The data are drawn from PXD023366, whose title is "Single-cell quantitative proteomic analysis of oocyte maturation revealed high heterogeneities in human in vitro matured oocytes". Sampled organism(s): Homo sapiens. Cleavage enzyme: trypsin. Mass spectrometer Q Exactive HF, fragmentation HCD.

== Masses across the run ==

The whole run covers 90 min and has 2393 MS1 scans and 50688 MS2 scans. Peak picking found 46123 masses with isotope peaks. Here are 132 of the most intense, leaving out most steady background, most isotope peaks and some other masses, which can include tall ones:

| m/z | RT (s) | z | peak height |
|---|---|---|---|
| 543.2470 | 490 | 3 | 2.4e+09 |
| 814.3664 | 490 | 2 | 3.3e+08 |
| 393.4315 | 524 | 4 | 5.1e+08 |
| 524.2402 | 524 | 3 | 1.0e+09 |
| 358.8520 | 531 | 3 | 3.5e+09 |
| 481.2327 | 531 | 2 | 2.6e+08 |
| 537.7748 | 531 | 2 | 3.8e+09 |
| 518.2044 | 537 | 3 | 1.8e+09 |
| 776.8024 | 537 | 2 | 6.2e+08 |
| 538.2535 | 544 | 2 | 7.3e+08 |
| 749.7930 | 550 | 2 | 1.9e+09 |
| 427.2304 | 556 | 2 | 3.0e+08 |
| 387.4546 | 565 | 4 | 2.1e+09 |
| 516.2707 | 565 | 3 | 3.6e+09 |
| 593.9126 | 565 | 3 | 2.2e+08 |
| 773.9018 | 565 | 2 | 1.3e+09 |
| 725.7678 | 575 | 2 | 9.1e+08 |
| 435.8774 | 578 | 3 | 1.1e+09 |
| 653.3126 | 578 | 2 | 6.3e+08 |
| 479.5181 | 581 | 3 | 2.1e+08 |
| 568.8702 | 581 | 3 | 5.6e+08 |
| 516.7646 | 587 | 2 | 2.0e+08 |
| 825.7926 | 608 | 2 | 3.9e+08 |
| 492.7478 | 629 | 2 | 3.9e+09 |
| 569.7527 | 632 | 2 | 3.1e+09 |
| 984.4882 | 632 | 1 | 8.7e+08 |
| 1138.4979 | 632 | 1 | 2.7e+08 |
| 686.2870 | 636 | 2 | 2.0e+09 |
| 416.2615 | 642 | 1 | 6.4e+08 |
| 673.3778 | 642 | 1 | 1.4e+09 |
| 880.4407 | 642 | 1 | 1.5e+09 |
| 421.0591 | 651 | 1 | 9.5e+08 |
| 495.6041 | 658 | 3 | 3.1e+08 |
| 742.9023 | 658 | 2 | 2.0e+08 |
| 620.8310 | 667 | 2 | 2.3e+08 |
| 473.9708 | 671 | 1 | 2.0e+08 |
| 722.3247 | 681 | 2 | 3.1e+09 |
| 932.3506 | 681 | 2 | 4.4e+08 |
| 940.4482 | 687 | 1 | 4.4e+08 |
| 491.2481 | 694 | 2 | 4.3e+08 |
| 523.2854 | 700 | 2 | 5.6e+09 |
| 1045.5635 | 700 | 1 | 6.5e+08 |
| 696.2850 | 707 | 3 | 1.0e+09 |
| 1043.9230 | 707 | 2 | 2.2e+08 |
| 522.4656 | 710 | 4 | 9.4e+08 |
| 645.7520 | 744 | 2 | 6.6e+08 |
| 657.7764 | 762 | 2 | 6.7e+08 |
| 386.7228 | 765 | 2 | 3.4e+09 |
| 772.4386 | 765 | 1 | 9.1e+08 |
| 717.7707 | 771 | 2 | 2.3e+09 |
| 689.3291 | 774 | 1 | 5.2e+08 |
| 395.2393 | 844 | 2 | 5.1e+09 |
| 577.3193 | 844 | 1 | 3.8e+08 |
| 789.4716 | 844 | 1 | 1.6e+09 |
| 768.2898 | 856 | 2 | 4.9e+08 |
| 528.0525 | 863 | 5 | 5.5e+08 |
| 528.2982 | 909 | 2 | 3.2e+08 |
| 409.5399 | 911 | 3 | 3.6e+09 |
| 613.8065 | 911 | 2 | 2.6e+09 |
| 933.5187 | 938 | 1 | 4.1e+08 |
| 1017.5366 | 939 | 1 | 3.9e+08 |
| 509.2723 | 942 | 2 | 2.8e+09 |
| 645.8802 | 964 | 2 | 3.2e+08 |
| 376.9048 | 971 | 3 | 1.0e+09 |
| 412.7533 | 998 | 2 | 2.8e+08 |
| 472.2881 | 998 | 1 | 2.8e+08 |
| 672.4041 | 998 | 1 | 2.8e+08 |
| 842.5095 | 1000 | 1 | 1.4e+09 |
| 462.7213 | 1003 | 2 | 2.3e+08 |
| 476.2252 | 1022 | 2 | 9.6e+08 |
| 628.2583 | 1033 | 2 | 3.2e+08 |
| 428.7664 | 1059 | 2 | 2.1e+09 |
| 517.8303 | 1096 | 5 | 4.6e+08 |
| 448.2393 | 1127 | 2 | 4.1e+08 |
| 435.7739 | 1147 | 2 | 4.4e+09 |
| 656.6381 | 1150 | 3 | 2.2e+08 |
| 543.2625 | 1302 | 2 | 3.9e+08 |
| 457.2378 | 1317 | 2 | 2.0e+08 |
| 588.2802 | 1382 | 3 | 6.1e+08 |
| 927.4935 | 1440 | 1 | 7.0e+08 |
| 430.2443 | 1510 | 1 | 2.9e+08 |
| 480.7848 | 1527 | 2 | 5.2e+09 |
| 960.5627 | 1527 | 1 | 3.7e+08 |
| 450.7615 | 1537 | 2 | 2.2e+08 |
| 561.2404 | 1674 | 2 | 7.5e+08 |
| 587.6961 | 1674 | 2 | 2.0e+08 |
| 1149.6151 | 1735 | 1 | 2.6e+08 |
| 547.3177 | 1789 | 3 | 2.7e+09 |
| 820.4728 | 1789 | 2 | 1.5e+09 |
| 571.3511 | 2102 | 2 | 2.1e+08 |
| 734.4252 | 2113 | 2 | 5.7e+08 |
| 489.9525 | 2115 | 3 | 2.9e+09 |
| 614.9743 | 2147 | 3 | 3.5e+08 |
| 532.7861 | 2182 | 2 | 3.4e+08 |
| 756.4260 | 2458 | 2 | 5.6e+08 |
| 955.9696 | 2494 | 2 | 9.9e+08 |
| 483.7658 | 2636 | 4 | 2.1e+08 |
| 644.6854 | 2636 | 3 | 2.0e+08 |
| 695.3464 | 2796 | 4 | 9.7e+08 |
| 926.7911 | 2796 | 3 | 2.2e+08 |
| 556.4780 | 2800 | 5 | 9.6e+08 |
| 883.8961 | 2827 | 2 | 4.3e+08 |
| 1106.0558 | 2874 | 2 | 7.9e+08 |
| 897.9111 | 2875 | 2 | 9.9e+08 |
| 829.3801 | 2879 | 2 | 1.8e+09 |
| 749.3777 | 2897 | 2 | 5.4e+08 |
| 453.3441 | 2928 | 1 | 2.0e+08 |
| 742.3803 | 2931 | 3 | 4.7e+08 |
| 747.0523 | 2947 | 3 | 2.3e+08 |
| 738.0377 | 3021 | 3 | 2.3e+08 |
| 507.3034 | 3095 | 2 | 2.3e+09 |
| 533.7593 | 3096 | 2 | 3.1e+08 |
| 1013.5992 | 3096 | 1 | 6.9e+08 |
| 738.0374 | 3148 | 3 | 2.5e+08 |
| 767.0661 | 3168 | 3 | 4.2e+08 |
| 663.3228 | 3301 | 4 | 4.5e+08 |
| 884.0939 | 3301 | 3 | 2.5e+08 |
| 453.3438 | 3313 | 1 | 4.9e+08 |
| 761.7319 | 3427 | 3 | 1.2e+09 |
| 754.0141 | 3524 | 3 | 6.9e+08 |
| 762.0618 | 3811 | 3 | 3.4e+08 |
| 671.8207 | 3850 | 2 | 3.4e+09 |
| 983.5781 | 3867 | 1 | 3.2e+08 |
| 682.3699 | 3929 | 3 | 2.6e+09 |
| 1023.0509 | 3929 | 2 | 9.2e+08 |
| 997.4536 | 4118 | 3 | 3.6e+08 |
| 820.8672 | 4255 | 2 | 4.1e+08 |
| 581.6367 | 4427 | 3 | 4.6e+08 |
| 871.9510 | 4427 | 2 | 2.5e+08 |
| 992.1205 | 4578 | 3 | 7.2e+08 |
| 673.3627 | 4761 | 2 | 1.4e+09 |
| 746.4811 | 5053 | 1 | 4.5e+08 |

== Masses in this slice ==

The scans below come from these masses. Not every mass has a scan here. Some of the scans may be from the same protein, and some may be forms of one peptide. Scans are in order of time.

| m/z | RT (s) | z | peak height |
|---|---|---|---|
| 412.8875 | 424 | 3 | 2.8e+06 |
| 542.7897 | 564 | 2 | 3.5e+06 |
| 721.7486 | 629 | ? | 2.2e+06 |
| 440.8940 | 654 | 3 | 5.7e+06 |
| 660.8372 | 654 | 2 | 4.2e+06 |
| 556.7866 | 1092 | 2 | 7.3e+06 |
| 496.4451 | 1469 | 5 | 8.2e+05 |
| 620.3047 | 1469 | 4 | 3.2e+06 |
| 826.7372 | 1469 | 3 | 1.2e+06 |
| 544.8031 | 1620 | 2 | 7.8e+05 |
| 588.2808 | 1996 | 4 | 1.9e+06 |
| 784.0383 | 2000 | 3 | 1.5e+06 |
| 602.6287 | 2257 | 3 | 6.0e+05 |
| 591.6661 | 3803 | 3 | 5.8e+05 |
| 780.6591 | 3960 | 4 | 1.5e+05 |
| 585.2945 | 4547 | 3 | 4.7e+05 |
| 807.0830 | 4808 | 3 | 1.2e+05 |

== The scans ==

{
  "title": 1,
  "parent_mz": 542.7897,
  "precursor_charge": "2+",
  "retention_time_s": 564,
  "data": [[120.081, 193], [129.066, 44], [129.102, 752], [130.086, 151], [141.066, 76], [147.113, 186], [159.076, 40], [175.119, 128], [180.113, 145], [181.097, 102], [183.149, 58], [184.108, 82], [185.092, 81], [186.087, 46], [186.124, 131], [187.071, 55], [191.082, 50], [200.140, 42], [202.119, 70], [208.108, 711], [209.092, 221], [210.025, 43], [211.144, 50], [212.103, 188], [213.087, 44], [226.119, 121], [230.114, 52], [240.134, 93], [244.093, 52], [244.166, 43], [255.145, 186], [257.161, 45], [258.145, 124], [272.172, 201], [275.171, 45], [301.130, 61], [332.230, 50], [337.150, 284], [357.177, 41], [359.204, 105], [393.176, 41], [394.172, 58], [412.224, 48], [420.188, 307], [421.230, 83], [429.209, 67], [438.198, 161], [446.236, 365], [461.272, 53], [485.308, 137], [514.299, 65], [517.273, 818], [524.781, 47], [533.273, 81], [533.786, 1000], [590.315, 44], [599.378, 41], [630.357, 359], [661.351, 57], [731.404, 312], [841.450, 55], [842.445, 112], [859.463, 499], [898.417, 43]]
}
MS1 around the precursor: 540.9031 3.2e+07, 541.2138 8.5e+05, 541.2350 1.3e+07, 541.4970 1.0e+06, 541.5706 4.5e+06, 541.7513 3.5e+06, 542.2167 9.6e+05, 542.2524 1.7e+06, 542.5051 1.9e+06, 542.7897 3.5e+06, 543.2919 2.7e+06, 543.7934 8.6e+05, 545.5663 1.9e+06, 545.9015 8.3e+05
Fragment ions:
533.786: prec-18^2
517.273: y5
208.108: b2-18
859.463: y8
446.236: y4
630.357: y6
731.404: y7
337.150: b3-17
209.092: b2-17
272.172: y2
212.103: int(QT-18)
255.145: y2-17
438.198: b4-17
175.119: y1
226.119: b2
359.204: y3
421.230: y8-18^2
185.092: int(SP)
141.066: int(AS-18)
202.119: int(QT-28)
429.209: y4-17
841.450: y8-18
230.114: int(QT)
159.076: int(AS)
Best match: QPQTLASSPR (very strong, 99%)
From: Astacin-like metalloendopeptidase (ASTL, Q6HA08)
Another precursor seems to contribute: ADDKETC(+57.02)FAEEGKK, charge 3, m/z 543.25; its peaks: y1 147.113, b2 187.071, y3 332.230, y4 461.272, y5 590.315, y6 661.351

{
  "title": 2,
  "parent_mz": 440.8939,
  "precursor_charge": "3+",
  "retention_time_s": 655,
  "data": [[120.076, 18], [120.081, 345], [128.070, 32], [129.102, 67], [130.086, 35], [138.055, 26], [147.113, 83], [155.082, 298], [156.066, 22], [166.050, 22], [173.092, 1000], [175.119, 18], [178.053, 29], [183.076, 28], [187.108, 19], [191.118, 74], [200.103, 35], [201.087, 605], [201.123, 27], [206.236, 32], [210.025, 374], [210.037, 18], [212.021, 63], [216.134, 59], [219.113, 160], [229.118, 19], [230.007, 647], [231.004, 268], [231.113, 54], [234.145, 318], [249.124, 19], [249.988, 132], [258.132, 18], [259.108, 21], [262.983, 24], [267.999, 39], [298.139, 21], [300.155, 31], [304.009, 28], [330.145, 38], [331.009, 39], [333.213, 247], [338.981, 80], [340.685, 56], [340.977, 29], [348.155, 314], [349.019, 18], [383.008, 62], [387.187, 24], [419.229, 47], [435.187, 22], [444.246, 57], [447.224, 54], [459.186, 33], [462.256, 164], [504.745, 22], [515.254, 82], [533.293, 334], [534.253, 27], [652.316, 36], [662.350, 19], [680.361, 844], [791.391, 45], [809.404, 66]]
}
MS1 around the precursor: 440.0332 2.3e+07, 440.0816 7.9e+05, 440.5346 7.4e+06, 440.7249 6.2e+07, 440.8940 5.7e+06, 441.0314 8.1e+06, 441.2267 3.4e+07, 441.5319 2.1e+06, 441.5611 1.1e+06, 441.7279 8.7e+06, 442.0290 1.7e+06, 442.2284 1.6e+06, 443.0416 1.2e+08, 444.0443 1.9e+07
Fragment ions:
515.254: y4
652.316: y5
200.103: b2
183.076: b2-17
504.745: y8^2
249.124: y4-18^2
258.132: y4^2
175.119: y1
Best match: AQLDLQHPQDR (strong, 90%)
From: Transducin-like enhancer protein 7 (TLE7, A0A1W2PR48)

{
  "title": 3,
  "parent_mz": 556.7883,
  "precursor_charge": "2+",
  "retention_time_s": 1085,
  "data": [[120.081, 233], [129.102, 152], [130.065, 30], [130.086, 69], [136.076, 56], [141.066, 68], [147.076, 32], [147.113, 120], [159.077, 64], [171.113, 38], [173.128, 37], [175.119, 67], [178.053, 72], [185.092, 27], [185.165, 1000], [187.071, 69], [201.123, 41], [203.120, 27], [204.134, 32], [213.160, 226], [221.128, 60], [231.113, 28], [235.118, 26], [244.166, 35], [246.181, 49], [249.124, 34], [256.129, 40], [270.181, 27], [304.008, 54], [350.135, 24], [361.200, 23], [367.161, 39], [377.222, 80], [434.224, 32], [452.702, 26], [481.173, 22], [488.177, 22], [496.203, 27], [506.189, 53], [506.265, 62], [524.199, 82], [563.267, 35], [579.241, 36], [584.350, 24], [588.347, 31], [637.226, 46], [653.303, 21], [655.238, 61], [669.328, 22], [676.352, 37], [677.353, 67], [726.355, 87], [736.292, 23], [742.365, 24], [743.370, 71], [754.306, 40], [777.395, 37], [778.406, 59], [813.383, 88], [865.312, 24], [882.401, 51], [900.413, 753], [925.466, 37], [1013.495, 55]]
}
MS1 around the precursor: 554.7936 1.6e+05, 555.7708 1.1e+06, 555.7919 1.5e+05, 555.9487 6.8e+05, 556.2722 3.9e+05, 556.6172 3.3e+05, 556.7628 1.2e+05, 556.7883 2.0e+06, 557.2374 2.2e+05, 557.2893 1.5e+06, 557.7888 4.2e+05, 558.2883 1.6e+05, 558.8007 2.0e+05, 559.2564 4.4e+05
Fragment ions:
185.165: a2
900.413: y8
213.160: b2
129.102: y1-18
147.113: y1
813.383: y7
726.355: y6
377.222: y3
130.086: y1-17
506.265: y4
136.076: imm Y
1013.495: y9
882.401: y8-18
246.181: y2
201.123: int(IS)
173.128: int(IS-28)
350.135: int(GYE)
481.173: int(GYEM)
669.328: y5
Best match: VISSGYEMVK (very strong, 99%)
From: L-lactate dehydrogenase A-like 6A (LDHAL6A, Q6ZMR3)
Another precursor seems to contribute: GEFTIETEGK, charge 2, m/z 555.77; its peaks: b2 187.071, y2 204.134, y4 434.224, y5 563.267, y6 676.352, y7 777.395

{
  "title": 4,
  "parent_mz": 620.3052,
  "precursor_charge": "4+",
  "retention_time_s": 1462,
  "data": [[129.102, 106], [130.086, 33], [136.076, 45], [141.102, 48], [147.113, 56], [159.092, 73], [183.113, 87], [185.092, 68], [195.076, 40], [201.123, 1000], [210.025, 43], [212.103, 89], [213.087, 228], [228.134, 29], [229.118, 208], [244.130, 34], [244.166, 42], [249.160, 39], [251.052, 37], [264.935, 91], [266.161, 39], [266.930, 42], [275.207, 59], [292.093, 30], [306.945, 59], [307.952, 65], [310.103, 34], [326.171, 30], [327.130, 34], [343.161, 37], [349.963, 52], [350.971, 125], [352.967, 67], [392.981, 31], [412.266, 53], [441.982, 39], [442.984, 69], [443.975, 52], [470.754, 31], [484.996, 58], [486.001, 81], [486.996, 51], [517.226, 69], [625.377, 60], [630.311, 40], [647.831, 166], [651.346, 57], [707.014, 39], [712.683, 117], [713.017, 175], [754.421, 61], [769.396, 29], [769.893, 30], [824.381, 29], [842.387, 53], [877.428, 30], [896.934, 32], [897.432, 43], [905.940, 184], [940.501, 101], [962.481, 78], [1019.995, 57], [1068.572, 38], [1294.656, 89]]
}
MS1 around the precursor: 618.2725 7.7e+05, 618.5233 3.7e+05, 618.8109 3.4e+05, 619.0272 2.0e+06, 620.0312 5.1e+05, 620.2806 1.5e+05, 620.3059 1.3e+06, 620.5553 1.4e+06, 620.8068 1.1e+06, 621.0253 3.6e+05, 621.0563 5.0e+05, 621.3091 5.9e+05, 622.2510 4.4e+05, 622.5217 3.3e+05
Fragment ions:
201.123: a2
213.087: int(PD)
229.118: b2
905.940: y15^2
713.017: y18^3 M+1
647.831: y10^2
712.683: y18^3
129.102: y1-18
940.501: y7
212.103: int(NP)
1294.656: y10
962.481: y16^2
159.092: imm W
185.092: int(PD-28)
754.421: y6
625.377: y5
275.207: y2
1019.995: y17^2
147.113: y1
412.266: y3
897.432: y15-17^2
266.161: int(HK)
343.161: b3
244.130: int(DK)
327.130: int(NPD)
130.086: y1-17
896.934: y15-18^2
470.754: y7^2
769.893: y12^2 M+1
326.171: int(PDI)
877.428: y14^2
769.396: y12^2
228.134: int(LN)
Best match: DLNPDIGTDKDPEQWENVHKK (very strong, 99%)
From: L-lactate dehydrogenase A-like 6A (LDHAL6A, Q6ZMR3)

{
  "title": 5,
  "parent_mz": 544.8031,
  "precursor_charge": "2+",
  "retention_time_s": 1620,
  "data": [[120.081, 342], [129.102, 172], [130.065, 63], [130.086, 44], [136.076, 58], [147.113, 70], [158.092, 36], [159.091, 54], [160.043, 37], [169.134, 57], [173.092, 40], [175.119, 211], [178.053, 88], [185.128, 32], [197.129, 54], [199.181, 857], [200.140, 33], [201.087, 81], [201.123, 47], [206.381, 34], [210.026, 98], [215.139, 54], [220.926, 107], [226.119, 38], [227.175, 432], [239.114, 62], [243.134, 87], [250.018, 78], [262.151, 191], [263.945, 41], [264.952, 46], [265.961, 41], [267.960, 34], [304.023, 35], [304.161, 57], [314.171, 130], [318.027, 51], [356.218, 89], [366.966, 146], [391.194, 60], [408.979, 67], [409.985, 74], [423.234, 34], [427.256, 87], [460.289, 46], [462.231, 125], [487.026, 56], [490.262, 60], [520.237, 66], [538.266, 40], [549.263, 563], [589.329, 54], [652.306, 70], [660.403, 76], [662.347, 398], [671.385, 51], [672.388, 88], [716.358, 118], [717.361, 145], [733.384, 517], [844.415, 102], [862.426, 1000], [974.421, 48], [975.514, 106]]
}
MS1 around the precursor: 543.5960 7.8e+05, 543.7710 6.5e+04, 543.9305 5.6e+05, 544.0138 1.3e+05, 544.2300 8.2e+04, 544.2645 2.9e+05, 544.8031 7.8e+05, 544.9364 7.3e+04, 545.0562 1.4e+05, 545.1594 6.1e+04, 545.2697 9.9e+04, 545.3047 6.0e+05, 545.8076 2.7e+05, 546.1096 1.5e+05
Fragment ions:
862.426: y8
199.181: a2
549.263: y5
733.384: y7
227.175: b2
662.347: y6
175.119: y1
262.151: y2
314.171: int(LEA)
462.231: y4
716.358: y7-17
975.514: y9
844.415: y8-18
356.218: b3
243.134: int(LE)
427.256: b4
201.087: int(EA)
391.194: y3
215.139: int(LE-28)
201.123: int(LS)
173.092: int(EA-28)
158.092: y1-17
185.128: int(AL)
Best match: LLEALSAESR (very strong, 99%)
From: Astacin-like metalloendopeptidase (ASTL, Q6HA08)

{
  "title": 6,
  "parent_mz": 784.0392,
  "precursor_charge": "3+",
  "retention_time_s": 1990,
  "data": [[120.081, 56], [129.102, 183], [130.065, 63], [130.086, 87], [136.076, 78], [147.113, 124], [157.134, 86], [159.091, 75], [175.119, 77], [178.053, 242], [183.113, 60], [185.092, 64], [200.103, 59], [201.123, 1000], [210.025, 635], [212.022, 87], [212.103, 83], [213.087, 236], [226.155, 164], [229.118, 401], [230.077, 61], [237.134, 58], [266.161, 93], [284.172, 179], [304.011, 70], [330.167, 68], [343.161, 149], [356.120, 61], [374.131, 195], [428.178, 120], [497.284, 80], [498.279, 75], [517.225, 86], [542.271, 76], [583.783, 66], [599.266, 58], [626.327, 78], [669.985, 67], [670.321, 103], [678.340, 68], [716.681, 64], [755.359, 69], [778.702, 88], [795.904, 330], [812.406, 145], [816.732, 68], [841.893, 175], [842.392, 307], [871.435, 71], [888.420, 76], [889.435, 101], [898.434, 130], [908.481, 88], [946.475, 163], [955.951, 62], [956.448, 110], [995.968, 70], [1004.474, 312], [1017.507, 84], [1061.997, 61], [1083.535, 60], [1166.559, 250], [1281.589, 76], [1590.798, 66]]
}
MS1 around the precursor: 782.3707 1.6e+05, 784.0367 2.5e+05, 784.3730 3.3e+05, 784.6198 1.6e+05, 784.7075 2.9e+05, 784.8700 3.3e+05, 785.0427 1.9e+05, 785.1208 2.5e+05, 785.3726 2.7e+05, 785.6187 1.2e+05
Compared with scan 4, the neutral mass is about 128.10 Da lighter. Shared peaks include scan 4's b2, b3 and y1. Moved by the same mass: scan 4's y3 to 284.172 (y2 here), y5 to 497.284 (y4 here), y6 to 626.327 (y5 here), y7 to 812.406 (y6 here), y10 to 1166.559 (y9 here).
Fragment ions:
201.123: a2
229.118: b2
1004.474: y17^2
842.392: y14^2 M+1
1166.559: y9
213.087: int(PD)
129.102: y1-18
284.172: y2
841.893: y14^2
343.161: b3
812.406: y6
898.434: y15^2
147.113: y1
956.448: y16^2 M+1
670.321: y17^3 M+1
889.435: y15-18^2
266.161: y2-18
130.086: y1-17
212.103: int(NP)
497.284: y4
626.327: y5
1281.589: b12
159.091: imm W
995.968: y17-17^2
669.985: y17^3
583.783: y9^2
185.092: int(PD-28)
955.951: y16^2
237.134: int(VH)
599.266: int(PDIGTD)
Best match: DLNPDIGTDKDPEQWENVHK (very strong, 99%)
From: L-lactate dehydrogenase A-like 6A (LDHAL6A, Q6ZMR3)

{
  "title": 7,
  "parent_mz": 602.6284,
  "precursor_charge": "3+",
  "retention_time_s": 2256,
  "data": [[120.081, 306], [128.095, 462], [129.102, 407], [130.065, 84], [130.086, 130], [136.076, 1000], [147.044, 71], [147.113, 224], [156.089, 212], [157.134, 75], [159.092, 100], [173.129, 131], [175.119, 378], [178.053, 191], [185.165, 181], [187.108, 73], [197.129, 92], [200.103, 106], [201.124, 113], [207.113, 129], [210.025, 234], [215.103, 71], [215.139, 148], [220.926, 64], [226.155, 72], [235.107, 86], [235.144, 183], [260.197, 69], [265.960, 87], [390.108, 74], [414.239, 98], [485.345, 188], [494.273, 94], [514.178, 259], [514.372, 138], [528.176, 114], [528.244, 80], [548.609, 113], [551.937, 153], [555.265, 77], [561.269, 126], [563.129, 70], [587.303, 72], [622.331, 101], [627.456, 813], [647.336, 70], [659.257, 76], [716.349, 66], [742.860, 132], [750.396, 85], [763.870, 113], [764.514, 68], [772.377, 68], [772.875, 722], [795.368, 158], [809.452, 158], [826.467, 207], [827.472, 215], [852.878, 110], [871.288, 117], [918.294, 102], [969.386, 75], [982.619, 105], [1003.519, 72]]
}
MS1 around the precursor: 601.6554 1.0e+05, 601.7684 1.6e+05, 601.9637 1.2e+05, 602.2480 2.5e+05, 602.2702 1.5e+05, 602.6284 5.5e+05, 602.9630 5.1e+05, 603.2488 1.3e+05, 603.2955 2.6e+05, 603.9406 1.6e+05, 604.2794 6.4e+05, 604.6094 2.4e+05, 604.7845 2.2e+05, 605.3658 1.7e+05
Fragment ions:
136.076: imm Y
627.456: y5
175.119: y1
120.081: imm F
235.144: a2
514.372: y4
982.619: y8
764.514: y6
772.377: y13^2
Best match: YVGGQEHFAHLLILR with an iron(III) ion in place of three protons (+52.911 Da) (unlocalised) (weak, 40%) or other (weak, 60%)
From: Alpha-1-acid glycoprotein 1 (ORM1, P02763), if the peptide is right

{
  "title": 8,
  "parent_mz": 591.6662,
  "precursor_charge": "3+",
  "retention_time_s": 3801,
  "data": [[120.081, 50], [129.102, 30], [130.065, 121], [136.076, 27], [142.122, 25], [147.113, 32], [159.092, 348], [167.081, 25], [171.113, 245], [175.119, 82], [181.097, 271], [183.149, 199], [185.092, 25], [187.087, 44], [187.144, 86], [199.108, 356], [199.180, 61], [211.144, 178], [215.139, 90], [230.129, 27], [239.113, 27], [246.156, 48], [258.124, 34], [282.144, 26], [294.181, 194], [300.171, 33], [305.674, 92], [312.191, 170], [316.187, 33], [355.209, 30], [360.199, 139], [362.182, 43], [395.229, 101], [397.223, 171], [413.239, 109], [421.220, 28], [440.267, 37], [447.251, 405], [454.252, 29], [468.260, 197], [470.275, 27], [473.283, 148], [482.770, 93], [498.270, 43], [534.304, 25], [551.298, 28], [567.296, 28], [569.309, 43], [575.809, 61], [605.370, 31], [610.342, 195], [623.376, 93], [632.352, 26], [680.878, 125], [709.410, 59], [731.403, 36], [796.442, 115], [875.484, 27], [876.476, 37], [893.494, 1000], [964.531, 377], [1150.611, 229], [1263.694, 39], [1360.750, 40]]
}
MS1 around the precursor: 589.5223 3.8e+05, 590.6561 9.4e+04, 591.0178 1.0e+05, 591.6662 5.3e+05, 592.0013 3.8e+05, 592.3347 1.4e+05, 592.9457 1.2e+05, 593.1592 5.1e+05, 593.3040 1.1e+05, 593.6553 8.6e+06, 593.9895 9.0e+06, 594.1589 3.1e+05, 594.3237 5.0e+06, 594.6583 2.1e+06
Fragment ions:
893.494: y8
447.251: y8^2
964.531: y9
199.108: b2
159.092: imm W
181.097: b2-18
171.113: a2
1150.611: y10
183.149: int(PL-28)
468.260: int(PLWA)
610.342: y5
294.181: b3-18
211.144: int(PL)
397.223: int(PLW)
312.191: b3
473.283: y4
360.199: y3
680.878: y12^2
796.442: y7
413.239: b4
395.229: b4-18
623.376: b6
482.770: y9^2
305.674: y5^2
215.139: int(TI)
187.144: int(TI-28)
175.119: y1
575.809: y10^2
709.410: y6
498.270: int(TPLW)
1360.750: y12
1263.694: y11
876.476: y8-17
731.403: y13^2
258.124: int(WA)
316.187: int(TIT)
300.171: int(LW)
605.370: b6-18
355.209: y6^2
421.220: int(PSVH)
567.296: y10-17^2
230.129: int(WA-28)
875.484: y8-18
632.352: y11^2
185.092: int(PS)
167.081: int(PS-18)
534.304: int(PSVHI)
Best match: PTITPLWAPSVHIGQR (very strong, 99%)
From: Astacin-like metalloendopeptidase (ASTL, Q6HA08)

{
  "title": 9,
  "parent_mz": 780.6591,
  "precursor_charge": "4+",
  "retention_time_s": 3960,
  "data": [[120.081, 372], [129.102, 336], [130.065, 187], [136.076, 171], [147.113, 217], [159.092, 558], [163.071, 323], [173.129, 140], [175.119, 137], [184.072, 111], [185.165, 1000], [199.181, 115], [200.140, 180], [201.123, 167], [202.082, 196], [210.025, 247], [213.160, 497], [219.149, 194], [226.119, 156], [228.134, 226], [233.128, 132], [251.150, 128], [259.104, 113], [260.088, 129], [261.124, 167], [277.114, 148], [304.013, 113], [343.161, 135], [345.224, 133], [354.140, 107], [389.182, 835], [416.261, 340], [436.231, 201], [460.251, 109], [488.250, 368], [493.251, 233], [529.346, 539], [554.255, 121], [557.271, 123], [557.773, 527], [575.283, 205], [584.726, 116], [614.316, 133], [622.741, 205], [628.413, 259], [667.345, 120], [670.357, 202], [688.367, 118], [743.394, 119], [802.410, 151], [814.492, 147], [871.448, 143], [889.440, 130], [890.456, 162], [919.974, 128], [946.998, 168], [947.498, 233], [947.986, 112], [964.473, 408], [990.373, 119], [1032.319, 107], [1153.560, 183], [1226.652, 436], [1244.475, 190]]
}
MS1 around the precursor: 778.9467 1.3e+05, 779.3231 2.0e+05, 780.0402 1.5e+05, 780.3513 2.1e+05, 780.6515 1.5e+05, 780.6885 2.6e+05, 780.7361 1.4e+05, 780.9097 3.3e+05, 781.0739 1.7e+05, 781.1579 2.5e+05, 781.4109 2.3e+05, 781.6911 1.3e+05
Fragment ions:
159.092: imm W
529.346: y5
557.773: b9^2
1226.652: y11
416.261: y4
628.413: y6
493.251: b8^2
947.498: y17^2 M+1
436.231: b7^2
1153.560: b20^2
946.998: y17^2
890.456: y16^2
814.492: y7
871.448: b7
175.119: y1
345.224: y3
614.316: b10^2
251.150: b2
743.394: b6
354.140: int(THD)
Best match: LHQHNLQNEILSITHDPGEEWVLAGLR (very strong, 99%)
From: Transducin-like enhancer protein 7 (TLE7, A0A1W2PR48)

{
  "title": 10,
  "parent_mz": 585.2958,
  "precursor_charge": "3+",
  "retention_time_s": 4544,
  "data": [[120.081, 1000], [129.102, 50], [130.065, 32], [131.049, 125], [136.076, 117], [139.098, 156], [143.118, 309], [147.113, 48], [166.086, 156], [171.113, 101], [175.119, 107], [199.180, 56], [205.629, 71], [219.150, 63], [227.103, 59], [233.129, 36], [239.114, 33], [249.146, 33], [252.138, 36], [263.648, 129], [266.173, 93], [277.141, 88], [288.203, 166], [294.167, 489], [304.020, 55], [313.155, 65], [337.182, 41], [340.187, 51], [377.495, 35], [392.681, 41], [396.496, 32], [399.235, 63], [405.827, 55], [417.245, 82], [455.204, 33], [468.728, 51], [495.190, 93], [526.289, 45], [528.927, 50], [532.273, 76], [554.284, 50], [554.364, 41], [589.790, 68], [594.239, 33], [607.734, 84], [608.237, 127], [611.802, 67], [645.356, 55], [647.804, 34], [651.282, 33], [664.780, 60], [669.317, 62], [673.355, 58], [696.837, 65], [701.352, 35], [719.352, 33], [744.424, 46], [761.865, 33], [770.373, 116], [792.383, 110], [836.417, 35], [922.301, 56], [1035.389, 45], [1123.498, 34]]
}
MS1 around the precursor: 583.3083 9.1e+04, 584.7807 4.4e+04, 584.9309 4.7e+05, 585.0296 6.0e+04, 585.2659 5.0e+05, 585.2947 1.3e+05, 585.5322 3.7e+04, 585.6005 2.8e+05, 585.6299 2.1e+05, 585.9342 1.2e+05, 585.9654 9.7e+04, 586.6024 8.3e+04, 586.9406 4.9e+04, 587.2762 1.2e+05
Fragment ions:
288.203: y2
175.119: y1
417.245: y3
532.273: y4
611.802: b10^2
399.235: y3-18
669.317: b11^2
645.356: y5
Best match: RRMHDLNDALDELR (moderate, 80%) or QKEGYGDALLFDELR (very weak, 10%)
The fragments do not clearly separate these candidates.
From: Class E basic helix-loop-helix protein 22 (BHLHE22, Q8NFJ8), if the peptide is right

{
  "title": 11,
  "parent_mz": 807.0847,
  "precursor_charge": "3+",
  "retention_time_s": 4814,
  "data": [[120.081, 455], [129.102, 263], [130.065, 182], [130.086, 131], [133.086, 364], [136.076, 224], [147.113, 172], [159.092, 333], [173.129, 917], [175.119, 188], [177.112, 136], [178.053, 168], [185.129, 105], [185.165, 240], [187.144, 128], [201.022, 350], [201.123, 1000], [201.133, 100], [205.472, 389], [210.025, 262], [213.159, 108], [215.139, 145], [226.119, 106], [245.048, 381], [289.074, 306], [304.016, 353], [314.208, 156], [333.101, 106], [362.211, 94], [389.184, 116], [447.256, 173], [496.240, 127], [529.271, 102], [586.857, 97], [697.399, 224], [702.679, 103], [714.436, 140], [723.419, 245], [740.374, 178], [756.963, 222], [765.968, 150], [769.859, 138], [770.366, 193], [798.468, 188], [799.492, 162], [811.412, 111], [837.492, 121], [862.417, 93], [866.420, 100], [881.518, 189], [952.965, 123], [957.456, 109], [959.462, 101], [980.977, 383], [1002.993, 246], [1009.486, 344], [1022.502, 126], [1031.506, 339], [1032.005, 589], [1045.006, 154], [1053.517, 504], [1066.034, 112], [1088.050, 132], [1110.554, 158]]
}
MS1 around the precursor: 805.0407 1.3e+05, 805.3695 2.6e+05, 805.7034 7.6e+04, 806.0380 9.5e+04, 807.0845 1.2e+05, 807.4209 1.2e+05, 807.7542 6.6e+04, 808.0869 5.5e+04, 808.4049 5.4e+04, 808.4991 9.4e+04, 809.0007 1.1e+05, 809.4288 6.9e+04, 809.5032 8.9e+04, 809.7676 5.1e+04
Fragment ions:
201.123: b2
173.129: a2
1053.517: y20^2
159.092: imm W
1002.993: y19^2
697.399: y6
881.518: y8
175.119: y1
740.374: y21^3
314.208: b3
1045.006: y20-17^2
702.679: y20^3
Best match: SLITGGASQAVTLWDLAPTPQVR + a calcium ion in place of two protons (+37.947 Da) (site open) (very weak, 35%) or other (moderate, 65%)
From: Transducin-like enhancer protein 7 (TLE7, A0A1W2PR48), if the peptide is right

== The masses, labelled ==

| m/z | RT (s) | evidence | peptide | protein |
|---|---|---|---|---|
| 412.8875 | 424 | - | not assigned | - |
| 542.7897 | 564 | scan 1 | QPQTLASSPR | ASTL |
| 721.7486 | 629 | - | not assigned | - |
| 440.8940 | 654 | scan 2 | AQLDLQHPQDR | TLE7 |
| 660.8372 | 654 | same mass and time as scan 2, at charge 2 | AQLDLQHPQDR | TLE7 |
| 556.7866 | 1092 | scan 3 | VISSGYEMVK | LDHAL6A |
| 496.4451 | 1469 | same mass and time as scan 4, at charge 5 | DLNPDIGTDKDPEQWENVHKK | LDHAL6A |
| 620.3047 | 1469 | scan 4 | DLNPDIGTDKDPEQWENVHKK | LDHAL6A |
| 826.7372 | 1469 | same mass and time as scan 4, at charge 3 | DLNPDIGTDKDPEQWENVHKK | LDHAL6A |
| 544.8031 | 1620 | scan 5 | LLEALSAESR | ASTL |
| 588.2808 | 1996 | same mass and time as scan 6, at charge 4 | DLNPDIGTDKDPEQWENVHK | LDHAL6A |
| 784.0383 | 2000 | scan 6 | DLNPDIGTDKDPEQWENVHK | LDHAL6A |
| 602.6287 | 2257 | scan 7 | YVGGQEHFAHLLILR and an iron(III) ion in place of three protons (+52.911 Da), position not fixed by the fragments (only a guess) | ORM1, if the peptide is right |
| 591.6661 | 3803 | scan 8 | PTITPLWAPSVHIGQR | ASTL |
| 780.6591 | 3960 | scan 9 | LHQHNLQNEILSITHDPGEEWVLAGLR | TLE7 |
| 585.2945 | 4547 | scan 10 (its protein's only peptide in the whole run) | RRMHDLNDALDELR (uncertain) | BHLHE22, if the peptide is right (rests on one peptide) |
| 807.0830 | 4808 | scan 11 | SLITGGASQAVTLWDLAPTPQVR and a calcium ion in place of two protons (+37.947 Da), position not fixed by the fragments (only a guess) | TLE7, if the peptide is right |

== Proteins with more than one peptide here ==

- Scans 1, 5 and 8: 3 peptides of Astacin-like metalloendopeptidase (ASTL, Q6HA08). These scans cover residues 249-264, 312-321 and 362-371 of its 431 residues.
- Scans 2 and 9: 2 peptides of Transducin-like enhancer protein 7 (TLE7, A0A1W2PR48). These scans cover residues 198-208 and 323-349 of its 441 residues. Scan 11 may belong here too.
- Scans 3, 4 and 6: 3 peptides of L-lactate dehydrogenase A-like 6A (LDHAL6A, Q6ZMR3). These scans cover residues 213-243 of its 332 residues.